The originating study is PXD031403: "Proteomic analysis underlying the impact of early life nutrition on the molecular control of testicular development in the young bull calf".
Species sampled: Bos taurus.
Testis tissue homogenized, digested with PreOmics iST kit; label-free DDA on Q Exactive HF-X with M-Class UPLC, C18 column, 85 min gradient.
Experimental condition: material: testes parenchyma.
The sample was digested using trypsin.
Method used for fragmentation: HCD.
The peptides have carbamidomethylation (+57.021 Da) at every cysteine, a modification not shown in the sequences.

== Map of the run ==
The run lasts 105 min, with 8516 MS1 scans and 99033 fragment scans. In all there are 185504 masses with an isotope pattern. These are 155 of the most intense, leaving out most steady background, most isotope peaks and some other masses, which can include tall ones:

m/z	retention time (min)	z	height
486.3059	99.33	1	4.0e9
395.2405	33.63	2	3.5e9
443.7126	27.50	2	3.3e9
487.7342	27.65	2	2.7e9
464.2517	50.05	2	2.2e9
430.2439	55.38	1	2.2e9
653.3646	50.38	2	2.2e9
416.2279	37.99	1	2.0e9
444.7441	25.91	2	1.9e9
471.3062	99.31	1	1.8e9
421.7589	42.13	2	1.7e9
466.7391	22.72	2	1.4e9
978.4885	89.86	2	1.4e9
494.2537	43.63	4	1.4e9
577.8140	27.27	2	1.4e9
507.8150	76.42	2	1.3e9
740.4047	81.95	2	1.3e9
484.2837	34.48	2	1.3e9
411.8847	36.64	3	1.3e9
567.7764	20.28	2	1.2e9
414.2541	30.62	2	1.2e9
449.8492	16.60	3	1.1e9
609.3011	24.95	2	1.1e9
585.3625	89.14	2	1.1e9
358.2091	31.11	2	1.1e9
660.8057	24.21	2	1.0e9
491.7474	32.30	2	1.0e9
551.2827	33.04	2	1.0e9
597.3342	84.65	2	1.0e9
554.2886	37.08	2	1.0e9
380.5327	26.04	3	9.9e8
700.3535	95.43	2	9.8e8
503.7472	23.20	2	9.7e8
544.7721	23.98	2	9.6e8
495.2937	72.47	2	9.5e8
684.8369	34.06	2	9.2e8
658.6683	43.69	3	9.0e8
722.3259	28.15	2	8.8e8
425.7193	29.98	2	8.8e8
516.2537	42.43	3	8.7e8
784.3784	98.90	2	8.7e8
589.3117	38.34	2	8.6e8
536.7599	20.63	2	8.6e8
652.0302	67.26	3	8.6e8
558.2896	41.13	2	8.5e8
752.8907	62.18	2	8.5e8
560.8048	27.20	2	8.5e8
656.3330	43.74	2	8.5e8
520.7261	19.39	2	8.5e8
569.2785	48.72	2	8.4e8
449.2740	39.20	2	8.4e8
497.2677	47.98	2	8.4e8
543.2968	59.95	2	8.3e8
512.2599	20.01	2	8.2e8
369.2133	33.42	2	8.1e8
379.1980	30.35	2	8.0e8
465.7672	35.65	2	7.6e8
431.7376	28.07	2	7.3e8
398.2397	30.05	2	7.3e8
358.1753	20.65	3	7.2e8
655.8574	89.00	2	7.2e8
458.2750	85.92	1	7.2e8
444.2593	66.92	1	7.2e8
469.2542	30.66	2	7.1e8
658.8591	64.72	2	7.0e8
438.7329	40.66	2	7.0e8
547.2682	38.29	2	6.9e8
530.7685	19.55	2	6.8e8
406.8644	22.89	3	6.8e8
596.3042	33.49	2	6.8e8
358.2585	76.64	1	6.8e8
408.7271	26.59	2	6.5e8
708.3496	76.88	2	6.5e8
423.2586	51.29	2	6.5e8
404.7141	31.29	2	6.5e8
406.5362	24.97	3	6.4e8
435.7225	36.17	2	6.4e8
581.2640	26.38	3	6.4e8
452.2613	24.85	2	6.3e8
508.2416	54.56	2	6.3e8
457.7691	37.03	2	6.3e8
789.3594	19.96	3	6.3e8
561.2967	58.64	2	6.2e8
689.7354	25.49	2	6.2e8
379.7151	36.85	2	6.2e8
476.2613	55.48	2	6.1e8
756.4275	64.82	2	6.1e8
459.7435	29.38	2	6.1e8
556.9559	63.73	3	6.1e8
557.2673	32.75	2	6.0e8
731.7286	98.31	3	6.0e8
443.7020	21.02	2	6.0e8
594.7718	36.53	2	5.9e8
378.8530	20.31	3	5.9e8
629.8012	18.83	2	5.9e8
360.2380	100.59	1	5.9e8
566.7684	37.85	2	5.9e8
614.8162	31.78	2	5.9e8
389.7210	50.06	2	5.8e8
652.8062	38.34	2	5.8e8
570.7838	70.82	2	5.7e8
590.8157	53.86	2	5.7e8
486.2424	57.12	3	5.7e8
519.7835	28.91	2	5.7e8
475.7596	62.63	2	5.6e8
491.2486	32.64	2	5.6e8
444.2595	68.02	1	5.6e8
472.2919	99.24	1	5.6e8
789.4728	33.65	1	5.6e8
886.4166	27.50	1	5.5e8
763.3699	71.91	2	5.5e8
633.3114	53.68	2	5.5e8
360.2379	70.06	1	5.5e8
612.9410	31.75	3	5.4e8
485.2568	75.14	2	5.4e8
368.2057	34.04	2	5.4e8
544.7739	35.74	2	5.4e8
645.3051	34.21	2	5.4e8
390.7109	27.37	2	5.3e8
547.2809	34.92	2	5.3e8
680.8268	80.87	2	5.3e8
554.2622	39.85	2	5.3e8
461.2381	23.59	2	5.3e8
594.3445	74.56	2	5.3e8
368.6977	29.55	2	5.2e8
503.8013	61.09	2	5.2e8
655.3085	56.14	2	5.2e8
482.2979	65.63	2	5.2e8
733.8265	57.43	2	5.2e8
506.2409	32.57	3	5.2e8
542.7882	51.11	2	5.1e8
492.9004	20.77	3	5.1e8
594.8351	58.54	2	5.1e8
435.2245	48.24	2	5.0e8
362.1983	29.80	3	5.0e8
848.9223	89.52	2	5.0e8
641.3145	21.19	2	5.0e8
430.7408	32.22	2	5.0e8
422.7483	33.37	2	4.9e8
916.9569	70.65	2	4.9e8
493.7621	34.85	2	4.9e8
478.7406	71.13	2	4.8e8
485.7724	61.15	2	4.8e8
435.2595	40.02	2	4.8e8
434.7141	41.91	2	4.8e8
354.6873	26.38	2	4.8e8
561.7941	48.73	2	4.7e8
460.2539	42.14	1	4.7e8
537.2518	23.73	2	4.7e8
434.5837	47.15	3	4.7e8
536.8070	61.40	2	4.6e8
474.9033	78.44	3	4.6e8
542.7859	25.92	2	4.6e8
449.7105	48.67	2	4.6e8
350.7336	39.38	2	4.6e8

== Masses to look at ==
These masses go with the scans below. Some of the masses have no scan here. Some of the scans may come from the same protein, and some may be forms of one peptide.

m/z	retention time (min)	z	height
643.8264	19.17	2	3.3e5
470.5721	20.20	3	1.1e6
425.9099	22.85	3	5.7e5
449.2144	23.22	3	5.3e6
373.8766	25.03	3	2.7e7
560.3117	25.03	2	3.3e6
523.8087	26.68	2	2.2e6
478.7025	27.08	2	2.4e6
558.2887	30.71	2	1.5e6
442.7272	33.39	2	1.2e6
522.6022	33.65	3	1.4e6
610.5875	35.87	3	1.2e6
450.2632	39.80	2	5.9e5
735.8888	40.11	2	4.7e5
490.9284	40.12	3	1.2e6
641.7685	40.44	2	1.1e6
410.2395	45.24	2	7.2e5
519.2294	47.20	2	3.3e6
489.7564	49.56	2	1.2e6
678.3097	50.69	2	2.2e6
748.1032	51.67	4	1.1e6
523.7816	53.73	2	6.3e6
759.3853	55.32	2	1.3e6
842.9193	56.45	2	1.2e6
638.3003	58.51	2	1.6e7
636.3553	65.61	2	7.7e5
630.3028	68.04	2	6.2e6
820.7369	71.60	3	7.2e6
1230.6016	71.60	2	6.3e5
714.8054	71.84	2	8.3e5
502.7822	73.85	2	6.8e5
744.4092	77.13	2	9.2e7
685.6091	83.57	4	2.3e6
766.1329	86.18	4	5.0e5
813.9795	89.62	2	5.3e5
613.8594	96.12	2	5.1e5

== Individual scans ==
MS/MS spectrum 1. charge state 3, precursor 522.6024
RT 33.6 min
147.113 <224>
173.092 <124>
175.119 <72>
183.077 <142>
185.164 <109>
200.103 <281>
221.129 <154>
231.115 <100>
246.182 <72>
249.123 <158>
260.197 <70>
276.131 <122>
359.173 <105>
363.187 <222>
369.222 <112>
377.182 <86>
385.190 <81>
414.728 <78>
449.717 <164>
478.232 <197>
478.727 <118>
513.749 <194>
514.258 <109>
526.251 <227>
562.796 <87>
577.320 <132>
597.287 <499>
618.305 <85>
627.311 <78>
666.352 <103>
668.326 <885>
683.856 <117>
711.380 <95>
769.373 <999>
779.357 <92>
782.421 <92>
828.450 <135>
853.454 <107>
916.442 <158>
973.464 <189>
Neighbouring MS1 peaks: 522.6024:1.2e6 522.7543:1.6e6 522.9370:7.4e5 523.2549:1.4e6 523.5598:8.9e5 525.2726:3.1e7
Interpreted peaks: y1 147.11; b2-NH3 183.08; b2 200.10; y2 246.18; y12-H2O++ 618.31; y12++ 627.31; y13++ 683.86; y6 711.38; y7 782.42; y8 853.45
Candidates:
#1 AQLEEAAAAHAQEVK - firm
Protein: Ciliary rootlet coiled-coil, rootletin (CROCC, E1BBS9)
Probably co-isolated: AGFTAAYSEK (2+), giving y3 363.19; b4 377.18; y4 526.25; y5 597.29; y6 668.33; y7 769.37; y8 916.44; y9 973.46

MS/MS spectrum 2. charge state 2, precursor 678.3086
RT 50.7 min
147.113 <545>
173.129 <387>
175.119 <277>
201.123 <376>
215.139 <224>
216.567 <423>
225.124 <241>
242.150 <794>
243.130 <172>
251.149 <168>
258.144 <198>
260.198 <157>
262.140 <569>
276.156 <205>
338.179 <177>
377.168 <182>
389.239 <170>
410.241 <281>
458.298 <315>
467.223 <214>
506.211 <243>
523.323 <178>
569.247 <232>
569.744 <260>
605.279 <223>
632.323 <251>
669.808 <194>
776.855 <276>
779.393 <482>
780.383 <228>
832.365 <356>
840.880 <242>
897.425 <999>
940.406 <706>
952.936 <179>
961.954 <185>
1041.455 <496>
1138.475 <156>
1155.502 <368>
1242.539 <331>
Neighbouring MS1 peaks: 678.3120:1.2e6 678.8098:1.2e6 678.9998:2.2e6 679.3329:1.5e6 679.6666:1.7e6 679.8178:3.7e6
Interpreted peaks: y1 147.11; a2 173.13; b2 201.12; y2-H2O 258.14; y2 276.16; y3 389.24; y9-H2O++ 569.25; y9-NH3++ 569.74; precursor-NH3++ 669.81; y6 780.38; y7 940.41; y8 1041.46; y9-NH3 1138.48; y9 1155.50; y10 1242.54
Candidates:
#1 LSNTCFN[Deamidated]EIEK - tentative
Protein: ADP-ribosylation factor GTPase-activating protein 3 (ARFGAP3, Q17R07), if the peptide is right

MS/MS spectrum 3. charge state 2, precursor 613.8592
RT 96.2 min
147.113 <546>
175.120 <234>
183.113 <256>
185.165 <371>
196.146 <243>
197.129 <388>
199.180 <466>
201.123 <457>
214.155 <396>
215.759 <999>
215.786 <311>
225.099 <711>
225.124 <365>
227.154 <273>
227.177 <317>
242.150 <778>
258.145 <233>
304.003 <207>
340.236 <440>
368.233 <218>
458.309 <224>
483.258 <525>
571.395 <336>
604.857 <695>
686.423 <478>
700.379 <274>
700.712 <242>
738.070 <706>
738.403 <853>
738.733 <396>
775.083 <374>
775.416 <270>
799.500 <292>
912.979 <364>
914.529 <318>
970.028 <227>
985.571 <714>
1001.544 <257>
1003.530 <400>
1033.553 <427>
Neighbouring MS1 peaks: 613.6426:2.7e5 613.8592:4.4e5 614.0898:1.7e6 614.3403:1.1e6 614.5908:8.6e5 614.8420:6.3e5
Interpreted peaks: y1 175.12; a2 214.16; b2-NH3 225.12; b2 242.15; y4 458.31; y5 571.40; precursor-H2O++ 604.86; y6 686.42; y7 799.50; y8 914.53; y9 985.57
Candidates:
#1 QLADLDLLGIR - firm
Protein: Uncharacterized protein CXorf49 homolog (A5PKC7)

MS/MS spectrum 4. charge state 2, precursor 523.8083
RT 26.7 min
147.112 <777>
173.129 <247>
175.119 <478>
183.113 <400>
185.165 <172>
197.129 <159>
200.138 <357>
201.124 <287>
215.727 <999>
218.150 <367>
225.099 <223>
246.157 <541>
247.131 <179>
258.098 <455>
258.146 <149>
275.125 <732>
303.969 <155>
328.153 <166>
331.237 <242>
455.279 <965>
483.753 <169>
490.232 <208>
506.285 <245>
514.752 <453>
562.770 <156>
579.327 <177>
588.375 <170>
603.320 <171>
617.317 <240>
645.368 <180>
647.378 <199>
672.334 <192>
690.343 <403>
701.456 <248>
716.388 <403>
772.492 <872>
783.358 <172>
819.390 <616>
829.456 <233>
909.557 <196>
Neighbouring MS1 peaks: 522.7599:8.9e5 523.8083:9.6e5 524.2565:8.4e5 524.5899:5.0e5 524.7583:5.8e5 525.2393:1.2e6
Interpreted peaks: y1 147.11; y2-H2O 200.14; y2-NH3 201.12; y2 218.15; a2 247.13; internal SAV 258.15; b2 275.13; b3-H2O 328.15; y3 331.24; y9++ 455.28; y6 588.38; b6 617.32; y7 701.46; b7 716.39; y8 772.49; b8 829.46; y9 909.56
Candidates:
#1 HHAISAVLAK - firm
Protein: Calmegin (CLGN, Q3SYT6)

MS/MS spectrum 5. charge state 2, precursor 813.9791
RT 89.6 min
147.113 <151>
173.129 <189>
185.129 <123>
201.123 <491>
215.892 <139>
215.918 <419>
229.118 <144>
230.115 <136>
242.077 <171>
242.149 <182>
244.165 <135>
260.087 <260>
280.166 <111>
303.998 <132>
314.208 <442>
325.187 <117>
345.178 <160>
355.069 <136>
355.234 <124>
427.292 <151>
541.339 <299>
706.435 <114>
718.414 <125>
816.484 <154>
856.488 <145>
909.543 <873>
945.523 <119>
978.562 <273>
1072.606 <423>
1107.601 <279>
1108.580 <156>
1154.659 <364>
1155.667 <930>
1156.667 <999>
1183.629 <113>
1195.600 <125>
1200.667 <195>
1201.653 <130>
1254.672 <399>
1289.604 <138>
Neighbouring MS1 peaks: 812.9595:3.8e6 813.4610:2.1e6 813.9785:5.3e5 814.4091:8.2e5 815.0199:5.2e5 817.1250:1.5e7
Interpreted peaks: y1 147.11; a2 173.13; b2 201.12; y2 244.17; b3 314.21; internal LLQ 355.23; b4 427.29; y5 541.34; b6 718.41; y9 909.54; y10 1072.61; y11-NH3 1183.63; y11 1200.67
Candidates:
#1 SILLQYPASLPVTPK - firm
Protein: HAUS augmin like complex subunit 6 (HAUS6, E1BG87)

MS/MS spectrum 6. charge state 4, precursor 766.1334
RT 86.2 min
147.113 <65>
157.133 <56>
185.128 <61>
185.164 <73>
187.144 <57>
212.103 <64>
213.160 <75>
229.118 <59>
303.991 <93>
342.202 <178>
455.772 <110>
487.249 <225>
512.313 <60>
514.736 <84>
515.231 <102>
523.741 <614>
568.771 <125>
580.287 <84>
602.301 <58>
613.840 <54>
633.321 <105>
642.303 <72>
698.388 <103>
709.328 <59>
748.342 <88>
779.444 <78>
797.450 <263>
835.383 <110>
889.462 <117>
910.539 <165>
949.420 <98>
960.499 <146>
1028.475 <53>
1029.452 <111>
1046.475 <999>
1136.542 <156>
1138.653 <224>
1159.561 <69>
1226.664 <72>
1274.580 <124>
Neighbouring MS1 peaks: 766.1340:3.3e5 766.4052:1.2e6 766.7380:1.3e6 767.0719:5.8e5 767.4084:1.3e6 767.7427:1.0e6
Interpreted peaks: y1 147.11; a2 157.13; b2 185.13; y10++ 568.77; y5 709.33; b16-NH3++ 889.46; y10 1136.54
Candidates:
#1 LATLLSTEEGRPHFELMPGSSVYHFDK - tentative
Protein: Histone-lysine N-methyltransferase SETD7 (SETD7, A0ABI0NZS0), if the peptide is right
Probably co-isolated: LVGQGATAVLLDLPNSDGETQAK (3+), giving b2 213.16; y6 633.32; y7 748.34; b9 797.45; y8 835.38; b10 910.54; y9 949.42; y10 1046.48; b12 1138.65; y11 1159.56; y12 1274.58

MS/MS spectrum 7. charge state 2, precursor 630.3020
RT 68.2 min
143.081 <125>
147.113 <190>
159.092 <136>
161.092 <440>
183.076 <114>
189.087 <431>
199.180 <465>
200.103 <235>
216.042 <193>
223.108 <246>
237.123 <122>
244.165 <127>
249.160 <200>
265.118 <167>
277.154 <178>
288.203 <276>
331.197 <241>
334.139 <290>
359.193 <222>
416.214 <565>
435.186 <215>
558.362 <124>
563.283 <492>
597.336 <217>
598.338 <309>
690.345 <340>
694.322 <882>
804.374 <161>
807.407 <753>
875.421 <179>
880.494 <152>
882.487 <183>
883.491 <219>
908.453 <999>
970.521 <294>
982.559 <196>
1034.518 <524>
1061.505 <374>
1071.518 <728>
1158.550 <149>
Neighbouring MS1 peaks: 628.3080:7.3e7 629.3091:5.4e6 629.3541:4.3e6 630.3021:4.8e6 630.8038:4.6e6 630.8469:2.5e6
Interpreted peaks: y1 147.11; a2 161.09; b2 189.09; internal YT-CO 237.12; internal YT 265.12; b3-H2O 334.14; y3 359.19; y4 416.21; b4-H2O 435.19; y5 563.28; y6 694.32; y7 807.41; y8 908.45; y9 1071.52; y10 1158.55
Candidates:
#1 TSYTIMFGPDK - firm
Protein: Calmegin (CLGN, Q3SYT6)

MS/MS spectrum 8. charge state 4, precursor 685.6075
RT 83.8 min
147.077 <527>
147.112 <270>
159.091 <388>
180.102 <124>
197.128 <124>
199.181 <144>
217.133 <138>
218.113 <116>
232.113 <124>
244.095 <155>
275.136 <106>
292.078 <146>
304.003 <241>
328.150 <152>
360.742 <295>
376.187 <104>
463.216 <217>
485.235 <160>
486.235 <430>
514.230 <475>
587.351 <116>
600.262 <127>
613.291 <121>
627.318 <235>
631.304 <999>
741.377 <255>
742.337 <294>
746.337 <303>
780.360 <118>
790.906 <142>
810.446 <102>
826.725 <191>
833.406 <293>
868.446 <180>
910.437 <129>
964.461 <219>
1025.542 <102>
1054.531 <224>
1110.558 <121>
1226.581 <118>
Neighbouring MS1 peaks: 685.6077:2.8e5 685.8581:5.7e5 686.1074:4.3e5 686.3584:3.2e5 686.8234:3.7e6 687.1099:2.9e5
Interpreted peaks: y1 147.11; W immonium 159.09; b2-NH3 275.14; b5 587.35; y12++ 741.38; y13++ 790.91; y7 868.45; y8 1054.53
Candidates:
#1 YKPVVLTDDQVDQALWEDHVLQK - good
Protein: Translocase of inner mitochondrial membrane 29 (TIMM29, G3N3L6)

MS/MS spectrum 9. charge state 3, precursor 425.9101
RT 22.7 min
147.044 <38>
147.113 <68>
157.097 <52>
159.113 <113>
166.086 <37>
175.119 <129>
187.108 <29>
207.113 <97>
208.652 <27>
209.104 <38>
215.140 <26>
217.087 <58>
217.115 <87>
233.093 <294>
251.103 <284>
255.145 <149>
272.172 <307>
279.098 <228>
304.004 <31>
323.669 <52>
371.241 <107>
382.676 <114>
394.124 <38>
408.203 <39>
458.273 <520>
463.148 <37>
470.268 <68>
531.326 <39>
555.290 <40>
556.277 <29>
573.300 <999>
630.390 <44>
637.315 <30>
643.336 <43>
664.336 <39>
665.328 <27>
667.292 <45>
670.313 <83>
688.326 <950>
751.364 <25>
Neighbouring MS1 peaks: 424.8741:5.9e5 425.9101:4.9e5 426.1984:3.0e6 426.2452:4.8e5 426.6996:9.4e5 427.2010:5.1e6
Interpreted peaks: y1 175.12; y3++ 208.65; b2 209.10; b6++ 323.67; y8++ 470.27; y4 531.33; y5 630.39
Candidates:
#1 HAKPPDVDLKR - good
Protein: Calmegin (CLGN, Q3SYT6)
Probably co-isolated: YDDSVPR (2+), giving y2 272.17; b2 279.10; y3 371.24; b3 394.12; y4 458.27; y5 573.30; y6 688.33

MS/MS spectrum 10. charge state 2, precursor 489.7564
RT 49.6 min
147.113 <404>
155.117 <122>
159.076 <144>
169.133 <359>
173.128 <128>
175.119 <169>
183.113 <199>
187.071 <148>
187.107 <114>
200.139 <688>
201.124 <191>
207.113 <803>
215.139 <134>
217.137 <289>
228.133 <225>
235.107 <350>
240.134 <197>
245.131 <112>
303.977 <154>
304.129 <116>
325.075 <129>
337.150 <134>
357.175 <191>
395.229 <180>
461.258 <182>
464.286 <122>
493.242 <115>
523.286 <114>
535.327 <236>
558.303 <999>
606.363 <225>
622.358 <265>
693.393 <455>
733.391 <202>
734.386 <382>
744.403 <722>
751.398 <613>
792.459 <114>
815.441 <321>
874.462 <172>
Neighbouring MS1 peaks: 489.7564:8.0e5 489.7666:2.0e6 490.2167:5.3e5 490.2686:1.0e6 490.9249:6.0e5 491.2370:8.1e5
Interpreted peaks: y1 147.11; y2-H2O 200.14; y2-NH3 201.12; a2 207.11; b2 235.11; b3-H2O 304.13; y5 558.30; y7 744.40; y8 815.44
Candidates:
#1 YASVPWGAK - firm
Protein: Uncharacterized protein CXorf49 homolog (A5PKC7)

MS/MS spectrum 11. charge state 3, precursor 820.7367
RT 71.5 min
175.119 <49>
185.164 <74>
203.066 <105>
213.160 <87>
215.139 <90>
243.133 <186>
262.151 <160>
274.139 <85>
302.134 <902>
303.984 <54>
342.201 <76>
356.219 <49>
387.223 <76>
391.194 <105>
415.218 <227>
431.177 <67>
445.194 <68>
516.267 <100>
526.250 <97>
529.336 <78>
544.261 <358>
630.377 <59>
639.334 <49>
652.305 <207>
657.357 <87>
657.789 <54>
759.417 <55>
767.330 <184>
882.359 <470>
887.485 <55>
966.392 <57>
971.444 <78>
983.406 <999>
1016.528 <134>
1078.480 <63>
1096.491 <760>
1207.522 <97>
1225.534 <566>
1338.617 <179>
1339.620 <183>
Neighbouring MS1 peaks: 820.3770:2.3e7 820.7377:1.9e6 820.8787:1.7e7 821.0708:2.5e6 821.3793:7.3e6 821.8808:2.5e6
Interpreted peaks: y5 529.34; y6 630.38; b13-NH3++ 657.79; y8 887.49; b10 971.44; y9 1016.53
Candidates:
#1 SGISHSVTSDMQTIEQETPITAK - good
Protein: ADP-ribosylation factor GTPase-activating protein 3 (ARFGAP3, Q17R07)

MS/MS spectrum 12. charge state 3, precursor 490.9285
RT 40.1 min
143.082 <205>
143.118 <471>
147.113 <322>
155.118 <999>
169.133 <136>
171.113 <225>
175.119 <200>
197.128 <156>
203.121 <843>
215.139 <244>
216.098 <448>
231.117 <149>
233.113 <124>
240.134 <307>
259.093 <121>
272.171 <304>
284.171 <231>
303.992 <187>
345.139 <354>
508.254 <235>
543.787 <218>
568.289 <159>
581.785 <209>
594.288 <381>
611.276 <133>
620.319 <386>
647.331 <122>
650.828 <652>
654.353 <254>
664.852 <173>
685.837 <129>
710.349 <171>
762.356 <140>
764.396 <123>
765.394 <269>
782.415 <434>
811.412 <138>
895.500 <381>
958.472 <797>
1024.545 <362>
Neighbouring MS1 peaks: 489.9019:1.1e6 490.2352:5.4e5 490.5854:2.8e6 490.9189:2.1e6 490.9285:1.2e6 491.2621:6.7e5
Interpreted peaks: b2 143.08; y1 147.11; y9++ 543.79; y5 647.33; y11++ 664.85; y6 762.36; y8 958.47
Candidates:
#1 AALEKPVDLEEEK - firm
Protein: Calmegin (CLGN, Q3SYT6)
Probably co-isolated: VMSQEIQEQLHK (3+), giving b2 231.12; y2 284.17; y5 654.35; y6 782.42; y7 895.50; y8 1024.55

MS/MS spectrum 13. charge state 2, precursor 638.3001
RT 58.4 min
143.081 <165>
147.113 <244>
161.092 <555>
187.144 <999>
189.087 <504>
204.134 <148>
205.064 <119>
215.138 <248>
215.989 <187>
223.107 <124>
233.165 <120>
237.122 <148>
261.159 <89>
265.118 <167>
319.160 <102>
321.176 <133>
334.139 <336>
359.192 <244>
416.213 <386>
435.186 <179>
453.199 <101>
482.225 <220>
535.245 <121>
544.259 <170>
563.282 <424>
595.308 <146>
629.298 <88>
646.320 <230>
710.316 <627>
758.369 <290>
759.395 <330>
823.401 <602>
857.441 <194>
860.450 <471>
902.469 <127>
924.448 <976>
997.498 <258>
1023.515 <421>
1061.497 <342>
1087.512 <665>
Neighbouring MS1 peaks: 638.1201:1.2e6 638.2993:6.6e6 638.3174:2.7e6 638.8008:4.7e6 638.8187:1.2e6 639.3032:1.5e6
Against scan 7, this peptide measures about 16.00 Da heavier. Recurring here: that scan's b2, y1, y3, y4 and y5. Shifted by that mass: scan 7's y6 to 710.32, y7 to 823.40, y8 to 924.45, y9 to 1087.51.
Interpreted peaks: y1 147.11; a2 161.09; internal TI-CO 187.14; b2 189.09; internal TI 215.14; internal YT-CO 237.12; internal YT 265.12; b3-H2O 334.14; y3 359.19; y4 416.21; b4-H2O 435.19; b4 453.20; y9++ 544.26; y5 563.28; precursor-H2O++ 629.30; y6-CH4SO 646.32; y6 710.32; y7 823.40; y8-CH4SO 860.45; y8 924.45; y9-CH4SO 1023.52; y9 1087.51
Candidates:
#1 TSYTIM[Oxidation]FGPDK - firm
Protein: Calmegin (CLGN, Q3SYT6)

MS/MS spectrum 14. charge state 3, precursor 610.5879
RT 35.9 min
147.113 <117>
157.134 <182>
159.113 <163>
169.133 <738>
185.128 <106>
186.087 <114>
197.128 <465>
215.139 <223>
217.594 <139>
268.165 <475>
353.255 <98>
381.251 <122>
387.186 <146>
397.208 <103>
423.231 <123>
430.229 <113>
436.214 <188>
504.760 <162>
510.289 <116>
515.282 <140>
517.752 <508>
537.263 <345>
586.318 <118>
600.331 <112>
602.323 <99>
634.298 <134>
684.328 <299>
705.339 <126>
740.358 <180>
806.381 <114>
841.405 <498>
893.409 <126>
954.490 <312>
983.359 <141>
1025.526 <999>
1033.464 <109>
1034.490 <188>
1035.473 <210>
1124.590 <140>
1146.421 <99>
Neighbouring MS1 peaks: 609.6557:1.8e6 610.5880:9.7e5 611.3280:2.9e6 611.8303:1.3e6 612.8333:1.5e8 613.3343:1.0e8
Interpreted peaks: y4 436.21; y5 537.26; y6 684.33; b9 983.36; b10 1146.42
Candidates:
#1 KYGDDSDDSYFTSSSR - good
Protein: ADP-ribosylation factor GTPase-activating protein 3 (ARFGAP3, Q17R07)

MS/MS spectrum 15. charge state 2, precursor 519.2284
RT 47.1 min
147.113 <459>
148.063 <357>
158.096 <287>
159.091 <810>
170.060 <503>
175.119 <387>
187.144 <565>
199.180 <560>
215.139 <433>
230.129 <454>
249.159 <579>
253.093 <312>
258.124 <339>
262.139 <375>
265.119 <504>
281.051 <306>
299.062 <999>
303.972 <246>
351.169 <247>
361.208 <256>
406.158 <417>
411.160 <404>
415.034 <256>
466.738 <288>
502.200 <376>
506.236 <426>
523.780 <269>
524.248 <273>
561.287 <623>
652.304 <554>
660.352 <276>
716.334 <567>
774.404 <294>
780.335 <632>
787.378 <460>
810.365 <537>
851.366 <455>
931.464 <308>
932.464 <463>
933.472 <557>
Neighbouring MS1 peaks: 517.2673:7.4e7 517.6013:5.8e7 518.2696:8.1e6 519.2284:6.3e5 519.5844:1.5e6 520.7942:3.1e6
Interpreted peaks: y1 147.11; W immonium 159.09; a2 230.13; b2 258.12; y3 351.17; y7-CH4SO 716.33; y7 780.34; y8-CH4SO 787.38; y8 851.37
Candidates:
#1 WAADGWGM[Oxidation]K - firm
Protein: Calmegin (CLGN, Q3SYT6)

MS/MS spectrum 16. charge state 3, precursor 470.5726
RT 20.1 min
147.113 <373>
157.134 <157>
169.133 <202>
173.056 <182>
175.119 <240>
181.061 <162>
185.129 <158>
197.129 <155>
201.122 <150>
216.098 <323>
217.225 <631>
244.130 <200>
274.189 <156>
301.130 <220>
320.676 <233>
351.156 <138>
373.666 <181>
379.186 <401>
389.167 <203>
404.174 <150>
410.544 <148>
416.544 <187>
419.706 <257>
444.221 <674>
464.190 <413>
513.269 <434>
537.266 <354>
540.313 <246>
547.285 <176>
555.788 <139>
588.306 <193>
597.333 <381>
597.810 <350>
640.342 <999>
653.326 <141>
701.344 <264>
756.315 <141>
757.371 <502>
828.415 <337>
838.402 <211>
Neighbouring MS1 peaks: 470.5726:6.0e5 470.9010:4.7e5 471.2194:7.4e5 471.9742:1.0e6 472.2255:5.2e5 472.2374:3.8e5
Interpreted peaks: y1 147.11; b2 216.10; y2-H2O 244.13; y8++ 419.71; y5 513.27; b11-H2O++ 537.27; y11++ 547.29; y12++ 597.81; y13-NH3++ 653.33; y7 701.34; y8 838.40
Candidates:
#1 SQTAALHSTPPGDK - good
Protein: Transmembrane protein 41B (TMEM41B, A5PJR6)

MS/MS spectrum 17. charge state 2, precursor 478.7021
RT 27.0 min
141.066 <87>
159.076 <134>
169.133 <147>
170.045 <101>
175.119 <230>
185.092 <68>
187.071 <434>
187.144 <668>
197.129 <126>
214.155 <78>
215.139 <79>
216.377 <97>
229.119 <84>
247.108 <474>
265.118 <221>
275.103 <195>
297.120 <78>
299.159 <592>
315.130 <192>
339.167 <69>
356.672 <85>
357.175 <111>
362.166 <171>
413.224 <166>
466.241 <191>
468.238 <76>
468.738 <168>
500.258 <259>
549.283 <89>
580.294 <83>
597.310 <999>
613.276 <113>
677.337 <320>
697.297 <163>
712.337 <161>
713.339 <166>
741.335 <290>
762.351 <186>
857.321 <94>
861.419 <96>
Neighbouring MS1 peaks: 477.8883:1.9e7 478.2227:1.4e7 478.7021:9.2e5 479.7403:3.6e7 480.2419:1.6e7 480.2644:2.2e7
Interpreted peaks: y6 697.30; y7 857.32
Candidates:
#1 VCFDCGAK - good
Protein: ADP-ribosylation factor GTPase-activating protein 3 (ARFGAP3, Q17R07)

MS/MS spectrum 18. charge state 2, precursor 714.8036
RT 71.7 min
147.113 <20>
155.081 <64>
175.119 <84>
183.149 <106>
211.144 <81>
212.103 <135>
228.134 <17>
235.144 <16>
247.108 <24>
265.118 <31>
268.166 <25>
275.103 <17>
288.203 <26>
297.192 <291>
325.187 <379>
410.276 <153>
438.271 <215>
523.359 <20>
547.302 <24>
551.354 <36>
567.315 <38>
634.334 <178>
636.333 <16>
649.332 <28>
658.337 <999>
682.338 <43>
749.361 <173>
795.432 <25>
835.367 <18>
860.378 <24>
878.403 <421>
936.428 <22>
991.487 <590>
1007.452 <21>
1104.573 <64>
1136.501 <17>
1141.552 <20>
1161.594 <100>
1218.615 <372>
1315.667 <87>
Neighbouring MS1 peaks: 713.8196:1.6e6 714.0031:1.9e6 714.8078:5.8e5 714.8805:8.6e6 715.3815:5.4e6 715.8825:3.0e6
Interpreted peaks: no assignments
Candidates: no reliable match
Some peaks fit a peptide that may have been co-isolated: IPGGIIEDSCVLR (2+), giving y1 175.12; b2 211.14; b3 268.17; y2 288.20; b4 325.19; b5 438.27; y4 547.30; b6 551.35; y5 634.33; y6 749.36; y7 878.40; y8 991.49; y9 1104.57; b11 1141.55; y10 1161.59; y11 1218.62; y12 1315.67

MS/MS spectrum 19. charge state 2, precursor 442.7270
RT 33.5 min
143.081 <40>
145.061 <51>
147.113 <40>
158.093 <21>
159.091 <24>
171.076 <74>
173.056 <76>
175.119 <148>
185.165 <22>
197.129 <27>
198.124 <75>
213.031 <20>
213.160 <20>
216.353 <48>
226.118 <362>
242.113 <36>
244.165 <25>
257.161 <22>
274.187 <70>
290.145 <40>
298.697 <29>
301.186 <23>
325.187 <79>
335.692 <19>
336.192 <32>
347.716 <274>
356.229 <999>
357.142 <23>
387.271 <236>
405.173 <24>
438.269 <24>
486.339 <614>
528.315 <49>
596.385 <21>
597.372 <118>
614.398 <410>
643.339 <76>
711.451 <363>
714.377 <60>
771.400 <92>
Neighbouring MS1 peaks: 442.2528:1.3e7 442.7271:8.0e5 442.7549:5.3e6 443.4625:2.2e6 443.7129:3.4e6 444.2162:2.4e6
Interpreted peaks: no assignments
Candidates: no confident match

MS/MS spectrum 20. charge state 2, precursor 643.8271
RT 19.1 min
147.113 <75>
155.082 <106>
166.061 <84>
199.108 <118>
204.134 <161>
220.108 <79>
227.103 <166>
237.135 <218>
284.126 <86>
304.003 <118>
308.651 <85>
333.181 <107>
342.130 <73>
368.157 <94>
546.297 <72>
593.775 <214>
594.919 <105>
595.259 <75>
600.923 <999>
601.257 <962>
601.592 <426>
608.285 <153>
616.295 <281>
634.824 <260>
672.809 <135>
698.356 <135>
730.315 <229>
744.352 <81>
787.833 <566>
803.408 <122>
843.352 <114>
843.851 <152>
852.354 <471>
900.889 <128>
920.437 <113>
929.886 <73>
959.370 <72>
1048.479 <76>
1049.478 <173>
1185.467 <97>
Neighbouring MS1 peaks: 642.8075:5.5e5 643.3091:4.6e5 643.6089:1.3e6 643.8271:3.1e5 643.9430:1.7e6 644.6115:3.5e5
Interpreted peaks: b3-NH3 368.16; y6 546.30; precursor-H2O++ 634.82; y8 803.41
Candidates:
#1 QQQVEQAAAASR - tentative
Protein: Ciliary rootlet coiled-coil, rootletin (CROCC, E1BBS9), if the peptide is right

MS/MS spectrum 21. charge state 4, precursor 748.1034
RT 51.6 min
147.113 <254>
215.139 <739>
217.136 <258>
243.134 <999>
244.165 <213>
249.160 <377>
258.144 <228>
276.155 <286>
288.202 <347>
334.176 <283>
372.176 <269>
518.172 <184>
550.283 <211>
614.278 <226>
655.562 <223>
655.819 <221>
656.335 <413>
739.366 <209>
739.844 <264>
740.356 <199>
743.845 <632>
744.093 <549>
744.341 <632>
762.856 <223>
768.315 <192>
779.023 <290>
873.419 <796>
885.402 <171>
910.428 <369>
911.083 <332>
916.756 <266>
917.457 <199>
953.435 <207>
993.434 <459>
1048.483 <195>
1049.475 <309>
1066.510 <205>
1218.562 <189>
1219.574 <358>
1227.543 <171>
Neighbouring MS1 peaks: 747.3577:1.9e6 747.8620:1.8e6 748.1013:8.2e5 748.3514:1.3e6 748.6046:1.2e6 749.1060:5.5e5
Interpreted peaks: y1 147.11; a2 215.14; b2 243.13; y2-H2O 258.14; y2 276.16; b3 372.18; y11++ 614.28; precursor-NH3++++ 743.85; precursor-NH3++++ iso1 744.09; precursor-NH3++++ iso2 744.34; y14++ 762.86; y21+++ 779.02; y24+++ 873.42; y9 993.43; y11 1227.54
Candidates:
#1 IEEPSVVETTHQDSPLPHPESTTSDEK - good
Protein: Cyclic AMP-dependent transcription factor ATF-2 (ATF2, A0A3Q1M1G7)

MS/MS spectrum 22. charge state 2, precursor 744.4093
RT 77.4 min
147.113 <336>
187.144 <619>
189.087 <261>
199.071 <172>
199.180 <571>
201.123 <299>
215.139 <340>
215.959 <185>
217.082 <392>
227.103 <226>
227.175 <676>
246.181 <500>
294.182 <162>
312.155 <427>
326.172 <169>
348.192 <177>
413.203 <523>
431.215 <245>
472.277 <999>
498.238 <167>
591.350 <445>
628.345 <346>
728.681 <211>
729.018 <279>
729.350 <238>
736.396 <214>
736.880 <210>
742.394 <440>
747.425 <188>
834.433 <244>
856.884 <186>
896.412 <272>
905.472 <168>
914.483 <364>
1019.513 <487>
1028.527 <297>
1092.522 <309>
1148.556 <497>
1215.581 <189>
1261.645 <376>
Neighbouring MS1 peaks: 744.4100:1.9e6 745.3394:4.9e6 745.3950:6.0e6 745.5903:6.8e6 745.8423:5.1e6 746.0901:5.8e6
Interpreted peaks: y1 147.11; a2 199.18; b2 227.18; y2 294.18; internal SIF 348.19; y5 591.35; y7 834.43; y8 905.47; y9 1019.51; y10 1148.56; y11 1261.65
Candidates:
#1 ILIENANEPSIFK - firm
Protein: Calmegin (CLGN, Q3SYT6)

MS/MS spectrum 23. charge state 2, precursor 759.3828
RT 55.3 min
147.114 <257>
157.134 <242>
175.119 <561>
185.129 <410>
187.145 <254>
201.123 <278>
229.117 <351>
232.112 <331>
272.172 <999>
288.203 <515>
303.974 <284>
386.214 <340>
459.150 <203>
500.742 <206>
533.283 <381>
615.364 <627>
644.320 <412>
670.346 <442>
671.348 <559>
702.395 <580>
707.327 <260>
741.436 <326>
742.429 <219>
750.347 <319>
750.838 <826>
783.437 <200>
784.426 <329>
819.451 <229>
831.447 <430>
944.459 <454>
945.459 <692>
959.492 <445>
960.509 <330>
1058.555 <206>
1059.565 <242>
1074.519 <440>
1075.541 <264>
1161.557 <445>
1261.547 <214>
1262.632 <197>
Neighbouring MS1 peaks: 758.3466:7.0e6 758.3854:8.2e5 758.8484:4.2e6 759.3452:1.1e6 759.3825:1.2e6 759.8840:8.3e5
Interpreted peaks: a2 157.13; y1 175.12; b2 185.13; y5 615.36; y6 702.40; y7 831.45; y9 959.49; y10 1074.52; y11 1161.56
Candidates:
#1 ALATSN[Deamidated]GAESPPVFR - firm
Protein: KN motif and ankyrin repeat domain-containing protein 2 (KANK2, Q1LZH7)

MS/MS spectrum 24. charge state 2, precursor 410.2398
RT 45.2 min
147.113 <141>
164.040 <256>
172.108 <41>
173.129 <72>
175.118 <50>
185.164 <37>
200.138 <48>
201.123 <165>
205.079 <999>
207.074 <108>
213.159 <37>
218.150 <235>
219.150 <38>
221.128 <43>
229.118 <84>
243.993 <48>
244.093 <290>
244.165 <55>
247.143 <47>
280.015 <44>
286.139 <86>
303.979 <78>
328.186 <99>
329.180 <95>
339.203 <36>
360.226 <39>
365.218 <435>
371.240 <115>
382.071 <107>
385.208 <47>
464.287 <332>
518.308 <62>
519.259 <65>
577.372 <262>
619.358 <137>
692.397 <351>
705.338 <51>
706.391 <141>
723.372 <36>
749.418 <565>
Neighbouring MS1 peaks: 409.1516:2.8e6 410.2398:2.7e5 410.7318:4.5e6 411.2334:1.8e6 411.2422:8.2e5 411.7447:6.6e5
Interpreted peaks: a2 173.13; y1 175.12; b2 201.12; y3 371.24; y4 518.31; y5 619.36; y6 706.39
Candidates:
#1 LSTFPVR - good
Protein: Nuclear pore complex protein Nup133 (NUP133, F1MM55)
Probably co-isolated: AGDLVFAK (2+), giving y1 147.11; y2 218.15; b3 244.09; y3 365.22; y4 464.29; y5 577.37; y6 692.40; y7 749.42

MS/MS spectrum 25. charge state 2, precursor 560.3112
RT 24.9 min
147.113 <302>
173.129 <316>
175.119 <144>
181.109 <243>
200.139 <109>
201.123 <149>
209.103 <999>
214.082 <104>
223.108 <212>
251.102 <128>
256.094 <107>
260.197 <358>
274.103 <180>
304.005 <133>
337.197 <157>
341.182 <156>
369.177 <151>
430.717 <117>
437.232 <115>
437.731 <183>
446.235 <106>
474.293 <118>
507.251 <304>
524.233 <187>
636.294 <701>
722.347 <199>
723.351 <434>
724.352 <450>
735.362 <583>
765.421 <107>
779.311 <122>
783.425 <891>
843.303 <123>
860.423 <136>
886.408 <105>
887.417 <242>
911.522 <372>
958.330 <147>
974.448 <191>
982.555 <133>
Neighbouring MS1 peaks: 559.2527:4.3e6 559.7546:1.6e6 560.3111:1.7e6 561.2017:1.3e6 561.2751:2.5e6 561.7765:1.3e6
Interpreted peaks: y1 147.11; a2 181.11; b2 209.10; y2 260.20; b3 337.20; b8++ 430.72; y4 474.29; internal PPDVD 524.23; y7-H2O 765.42; y7 783.43; b8 860.42; y8 911.52; y9 982.56
Candidates:
#1 HAKPPDVDLK - firm
Protein: Calmegin (CLGN, Q3SYT6)
Probably co-isolated: ADSLVEGTSSR (2+), giving y1 175.12; b3 274.10; y5 507.25; y6 636.29; y7 735.36

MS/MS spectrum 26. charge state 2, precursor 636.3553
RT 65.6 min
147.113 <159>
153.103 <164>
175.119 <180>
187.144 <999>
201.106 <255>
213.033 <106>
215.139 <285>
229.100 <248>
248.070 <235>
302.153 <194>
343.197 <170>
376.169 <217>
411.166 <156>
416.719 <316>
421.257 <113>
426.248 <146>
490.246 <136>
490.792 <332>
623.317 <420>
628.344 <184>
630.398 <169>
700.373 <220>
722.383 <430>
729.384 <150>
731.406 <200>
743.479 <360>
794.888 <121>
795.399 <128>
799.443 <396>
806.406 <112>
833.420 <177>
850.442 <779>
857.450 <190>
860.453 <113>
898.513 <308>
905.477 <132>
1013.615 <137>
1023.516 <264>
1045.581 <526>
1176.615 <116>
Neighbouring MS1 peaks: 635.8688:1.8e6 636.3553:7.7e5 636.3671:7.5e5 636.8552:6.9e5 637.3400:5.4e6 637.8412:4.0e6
Interpreted peaks: y1 147.11; y8 806.41; y9 905.48
Candidates:
#1 VPGIVGAEPFSAK - fair
#2 EQNGVLTVAALR selected as M+1 - speculative
The fragments do not clearly separate these candidates.
Protein: FRAS1-related extracellular matrix protein 2 (FREM2, F1MFH3), if the peptide is right
Probably co-isolated: PMFVVNTNVPR (2+), giving y1 175.12; b2 229.10; b3 376.17; y6 700.37; y7 799.44; y8 898.51; y9 1045.58; y10 1176.62

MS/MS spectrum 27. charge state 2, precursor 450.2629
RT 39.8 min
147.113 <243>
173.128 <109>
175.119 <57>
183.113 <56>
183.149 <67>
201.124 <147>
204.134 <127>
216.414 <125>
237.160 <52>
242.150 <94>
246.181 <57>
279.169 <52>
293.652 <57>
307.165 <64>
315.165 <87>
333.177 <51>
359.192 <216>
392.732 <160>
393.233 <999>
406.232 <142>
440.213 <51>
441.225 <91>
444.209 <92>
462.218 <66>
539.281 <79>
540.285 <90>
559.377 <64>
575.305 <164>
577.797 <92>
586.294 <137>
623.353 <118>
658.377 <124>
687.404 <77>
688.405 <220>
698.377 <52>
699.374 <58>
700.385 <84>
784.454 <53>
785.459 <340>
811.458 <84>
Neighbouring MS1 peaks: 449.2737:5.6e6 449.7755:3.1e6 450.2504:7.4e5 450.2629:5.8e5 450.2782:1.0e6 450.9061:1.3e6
Interpreted peaks: y1 147.11; y2 246.18; b3 315.17; b4 444.21; b5-H2O 539.28
Candidates:
#1 VNTELPVK - tentative
Protein: Myomesin-1 (Fragments) (MYOM1, P80473), if the peptide is right

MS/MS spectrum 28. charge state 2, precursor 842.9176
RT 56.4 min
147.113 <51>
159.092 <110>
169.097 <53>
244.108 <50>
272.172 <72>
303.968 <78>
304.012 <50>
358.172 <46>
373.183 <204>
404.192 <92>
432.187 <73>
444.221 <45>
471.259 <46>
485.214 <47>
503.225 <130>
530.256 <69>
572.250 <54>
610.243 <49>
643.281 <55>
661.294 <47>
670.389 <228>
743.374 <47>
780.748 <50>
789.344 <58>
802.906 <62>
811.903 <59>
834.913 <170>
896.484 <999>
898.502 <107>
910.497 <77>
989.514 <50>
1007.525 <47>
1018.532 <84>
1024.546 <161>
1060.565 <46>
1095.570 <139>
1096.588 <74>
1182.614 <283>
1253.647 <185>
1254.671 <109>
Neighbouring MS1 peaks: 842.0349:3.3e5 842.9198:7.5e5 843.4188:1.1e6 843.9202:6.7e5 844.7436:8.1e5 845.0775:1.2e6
Interpreted peaks: W immonium 159.09; internal GW 244.11; y2 272.17; internal ASAQ 358.17; a4 404.19; b4 432.19; b5-H2O 485.21; b5 503.23; b6-H2O 572.25; b7-H2O 643.28; b7 661.29; y6 670.39; y8 896.48; y9 1024.55; y10 1095.57; y11 1182.61; y12 1253.65
Candidates:
#1 STGWASAQPEPSLTPR - good
Protein: ADP-ribosylation factor GTPase-activating protein 3 (ARFGAP3, Q17R07)

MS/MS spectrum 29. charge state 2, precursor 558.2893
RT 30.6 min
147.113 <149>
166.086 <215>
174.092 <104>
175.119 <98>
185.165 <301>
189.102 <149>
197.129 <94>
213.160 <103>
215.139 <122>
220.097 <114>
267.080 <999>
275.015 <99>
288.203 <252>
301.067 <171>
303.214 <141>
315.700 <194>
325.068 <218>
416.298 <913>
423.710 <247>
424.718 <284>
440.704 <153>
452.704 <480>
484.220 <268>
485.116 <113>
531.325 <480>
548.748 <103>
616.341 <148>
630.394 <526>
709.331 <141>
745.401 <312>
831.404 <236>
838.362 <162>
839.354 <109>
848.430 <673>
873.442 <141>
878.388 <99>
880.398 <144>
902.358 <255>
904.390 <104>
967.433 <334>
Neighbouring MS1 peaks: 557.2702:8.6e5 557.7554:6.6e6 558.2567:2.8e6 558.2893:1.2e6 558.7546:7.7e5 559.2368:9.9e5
Interpreted peaks: y1 175.12; a2 215.14; y5 616.34; y7 873.44
Candidates:
#1 ELQEQELAR - good
Protein: Ciliary rootlet coiled-coil, rootletin (CROCC, E1BBS9)

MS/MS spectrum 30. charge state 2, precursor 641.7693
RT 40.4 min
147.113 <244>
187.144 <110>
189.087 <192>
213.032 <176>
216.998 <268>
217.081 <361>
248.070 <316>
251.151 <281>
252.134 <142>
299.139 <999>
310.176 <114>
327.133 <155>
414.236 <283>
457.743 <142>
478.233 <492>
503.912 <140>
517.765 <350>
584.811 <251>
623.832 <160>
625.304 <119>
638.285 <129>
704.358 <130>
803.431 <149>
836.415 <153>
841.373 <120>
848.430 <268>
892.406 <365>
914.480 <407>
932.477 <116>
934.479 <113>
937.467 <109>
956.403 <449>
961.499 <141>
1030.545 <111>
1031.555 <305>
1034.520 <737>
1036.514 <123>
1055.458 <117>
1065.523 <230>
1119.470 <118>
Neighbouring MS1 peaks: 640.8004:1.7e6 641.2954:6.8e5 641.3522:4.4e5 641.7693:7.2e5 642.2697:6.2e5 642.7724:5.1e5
Interpreted peaks: y1 147.11; a2 299.14; b2 327.13; y4-CH4SO 414.24; y4 478.23; y5 625.30; y7 841.37; y8-CH4SO 892.41; y8 956.40; y9 1119.47
Candidates:
#1 YYDDTFPSM[Oxidation]K - firm
Protein: Coatomer subunit zeta (COPZ2, A0AAA9TP39)

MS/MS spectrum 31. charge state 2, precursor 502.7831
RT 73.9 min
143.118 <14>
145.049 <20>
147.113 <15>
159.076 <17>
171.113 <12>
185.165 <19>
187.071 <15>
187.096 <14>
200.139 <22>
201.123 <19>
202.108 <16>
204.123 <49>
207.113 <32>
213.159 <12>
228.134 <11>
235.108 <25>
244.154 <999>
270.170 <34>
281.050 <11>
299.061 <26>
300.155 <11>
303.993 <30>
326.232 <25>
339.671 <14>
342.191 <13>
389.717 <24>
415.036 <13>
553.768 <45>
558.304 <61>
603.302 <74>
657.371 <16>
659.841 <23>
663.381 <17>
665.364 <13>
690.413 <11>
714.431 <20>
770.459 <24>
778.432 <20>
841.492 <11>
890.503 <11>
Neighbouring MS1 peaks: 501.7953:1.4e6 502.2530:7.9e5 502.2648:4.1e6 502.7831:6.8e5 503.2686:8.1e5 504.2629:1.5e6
Interpreted peaks: y1 147.11; y2-H2O 200.14; y2-NH3 201.12; a2 207.11; b2 235.11; y5 558.30; y6 657.37; y7 770.46; y8 841.49
Candidates:
#1 YALVPWGAK - good
Protein: a variant or close relative of Uncharacterized protein CXorf49 homolog (A5PKC7)

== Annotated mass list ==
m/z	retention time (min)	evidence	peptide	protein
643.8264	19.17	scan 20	QQQVEQAAAASR (uncertain)	CROCC, if the peptide is right
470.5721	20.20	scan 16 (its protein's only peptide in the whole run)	SQTAALHSTPPGDK	TMEM41B (rests on one peptide)
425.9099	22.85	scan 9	HAKPPDVDLKR	CLGN
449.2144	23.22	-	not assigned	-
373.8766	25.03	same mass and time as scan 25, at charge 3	HAKPPDVDLK	CLGN
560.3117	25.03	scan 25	HAKPPDVDLK	CLGN
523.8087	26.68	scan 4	HHAISAVLAK	CLGN
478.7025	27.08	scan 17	VCFDCGAK	ARFGAP3
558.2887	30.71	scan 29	ELQEQELAR	CROCC
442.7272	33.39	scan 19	not assigned	-
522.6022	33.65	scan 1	AQLEEAAAAHAQEVK	CROCC
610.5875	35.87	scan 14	KYGDDSDDSYFTSSSR	ARFGAP3
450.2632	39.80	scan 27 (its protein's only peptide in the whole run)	VNTELPVK (uncertain)	MYOM1, if the peptide is right (rests on one peptide)
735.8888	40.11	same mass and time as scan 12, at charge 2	AALEKPVDLEEEK	CLGN
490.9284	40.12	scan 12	AALEKPVDLEEEK	CLGN
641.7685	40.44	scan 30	YYDDTFPSM[Oxidation]K	COPZ2
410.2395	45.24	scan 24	LSTFPVR	NUP133
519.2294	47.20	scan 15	WAADGWGM[Oxidation]K	CLGN
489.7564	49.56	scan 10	YASVPWGAK	Uncharacterized protein CXorf49 homolog (A5PKC7)
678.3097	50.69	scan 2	LSNTCFN[Deamidated]EIEK (uncertain)	ARFGAP3, if the peptide is right
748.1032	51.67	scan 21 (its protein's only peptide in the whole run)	IEEPSVVETTHQDSPLPHPESTTSDEK	ATF2 (rests on one peptide)
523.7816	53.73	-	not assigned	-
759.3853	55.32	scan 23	ALATSN[Deamidated]GAESPPVFR	KANK2
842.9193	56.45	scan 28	STGWASAQPEPSLTPR	ARFGAP3
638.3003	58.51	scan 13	TSYTIM[Oxidation]FGPDK	CLGN
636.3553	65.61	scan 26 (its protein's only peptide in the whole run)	VPGIVGAEPFSAK (uncertain)	FREM2, if the peptide is right (rests on one peptide)
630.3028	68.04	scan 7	TSYTIMFGPDK	CLGN
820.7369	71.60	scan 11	SGISHSVTSDMQTIEQETPITAK	ARFGAP3
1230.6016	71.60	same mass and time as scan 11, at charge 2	SGISHSVTSDMQTIEQETPITAK	ARFGAP3
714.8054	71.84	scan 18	not assigned	-
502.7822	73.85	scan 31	YALVPWGAK	a variant or close relative of Uncharacterized protein CXorf49 homolog (A5PKC7)
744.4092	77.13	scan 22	ILIENANEPSIFK	CLGN
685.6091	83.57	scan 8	YKPVVLTDDQVDQALWEDHVLQK	TIMM29
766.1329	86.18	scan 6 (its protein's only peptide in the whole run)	LATLLSTEEGRPHFELMPGSSVYHFDK (uncertain)	SETD7, if the peptide is right (rests on one peptide)
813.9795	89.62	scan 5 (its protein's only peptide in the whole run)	SILLQYPASLPVTPK	HAUS6 (rests on one peptide)
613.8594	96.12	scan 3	QLADLDLLGIR	Uncharacterized protein CXorf49 homolog (A5PKC7)

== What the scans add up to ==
- Scans 1 and 29: 2 peptides of Ciliary rootlet coiled-coil, rootletin (CROCC, E1BBS9). These scans cover residues 352-360 and 1098-1112 of its 1980 residues. Scan 20 may belong here too.
- Scans 3, 10 and 31: 3 peptides of Uncharacterized protein CXorf49 homolog (A5PKC7) or of its close relatives.
- Scans 4, 7, 9, 12, 13, 15, 22 and 25: 7 peptides of Calmegin (CLGN, Q3SYT6). These scans cover residues 115-124, 170-180, 205-215, 435-456 and 524-536 of its 606 residues.
- Scans 11, 14, 17 and 28: 4 peptides of ADP-ribosylation factor GTPase-activating protein 3 (ARFGAP3, Q17R07). These scans cover residues 24-31, 162-177, 315-337 and 341-356 of its 517 residues. Scan 2 may belong here too.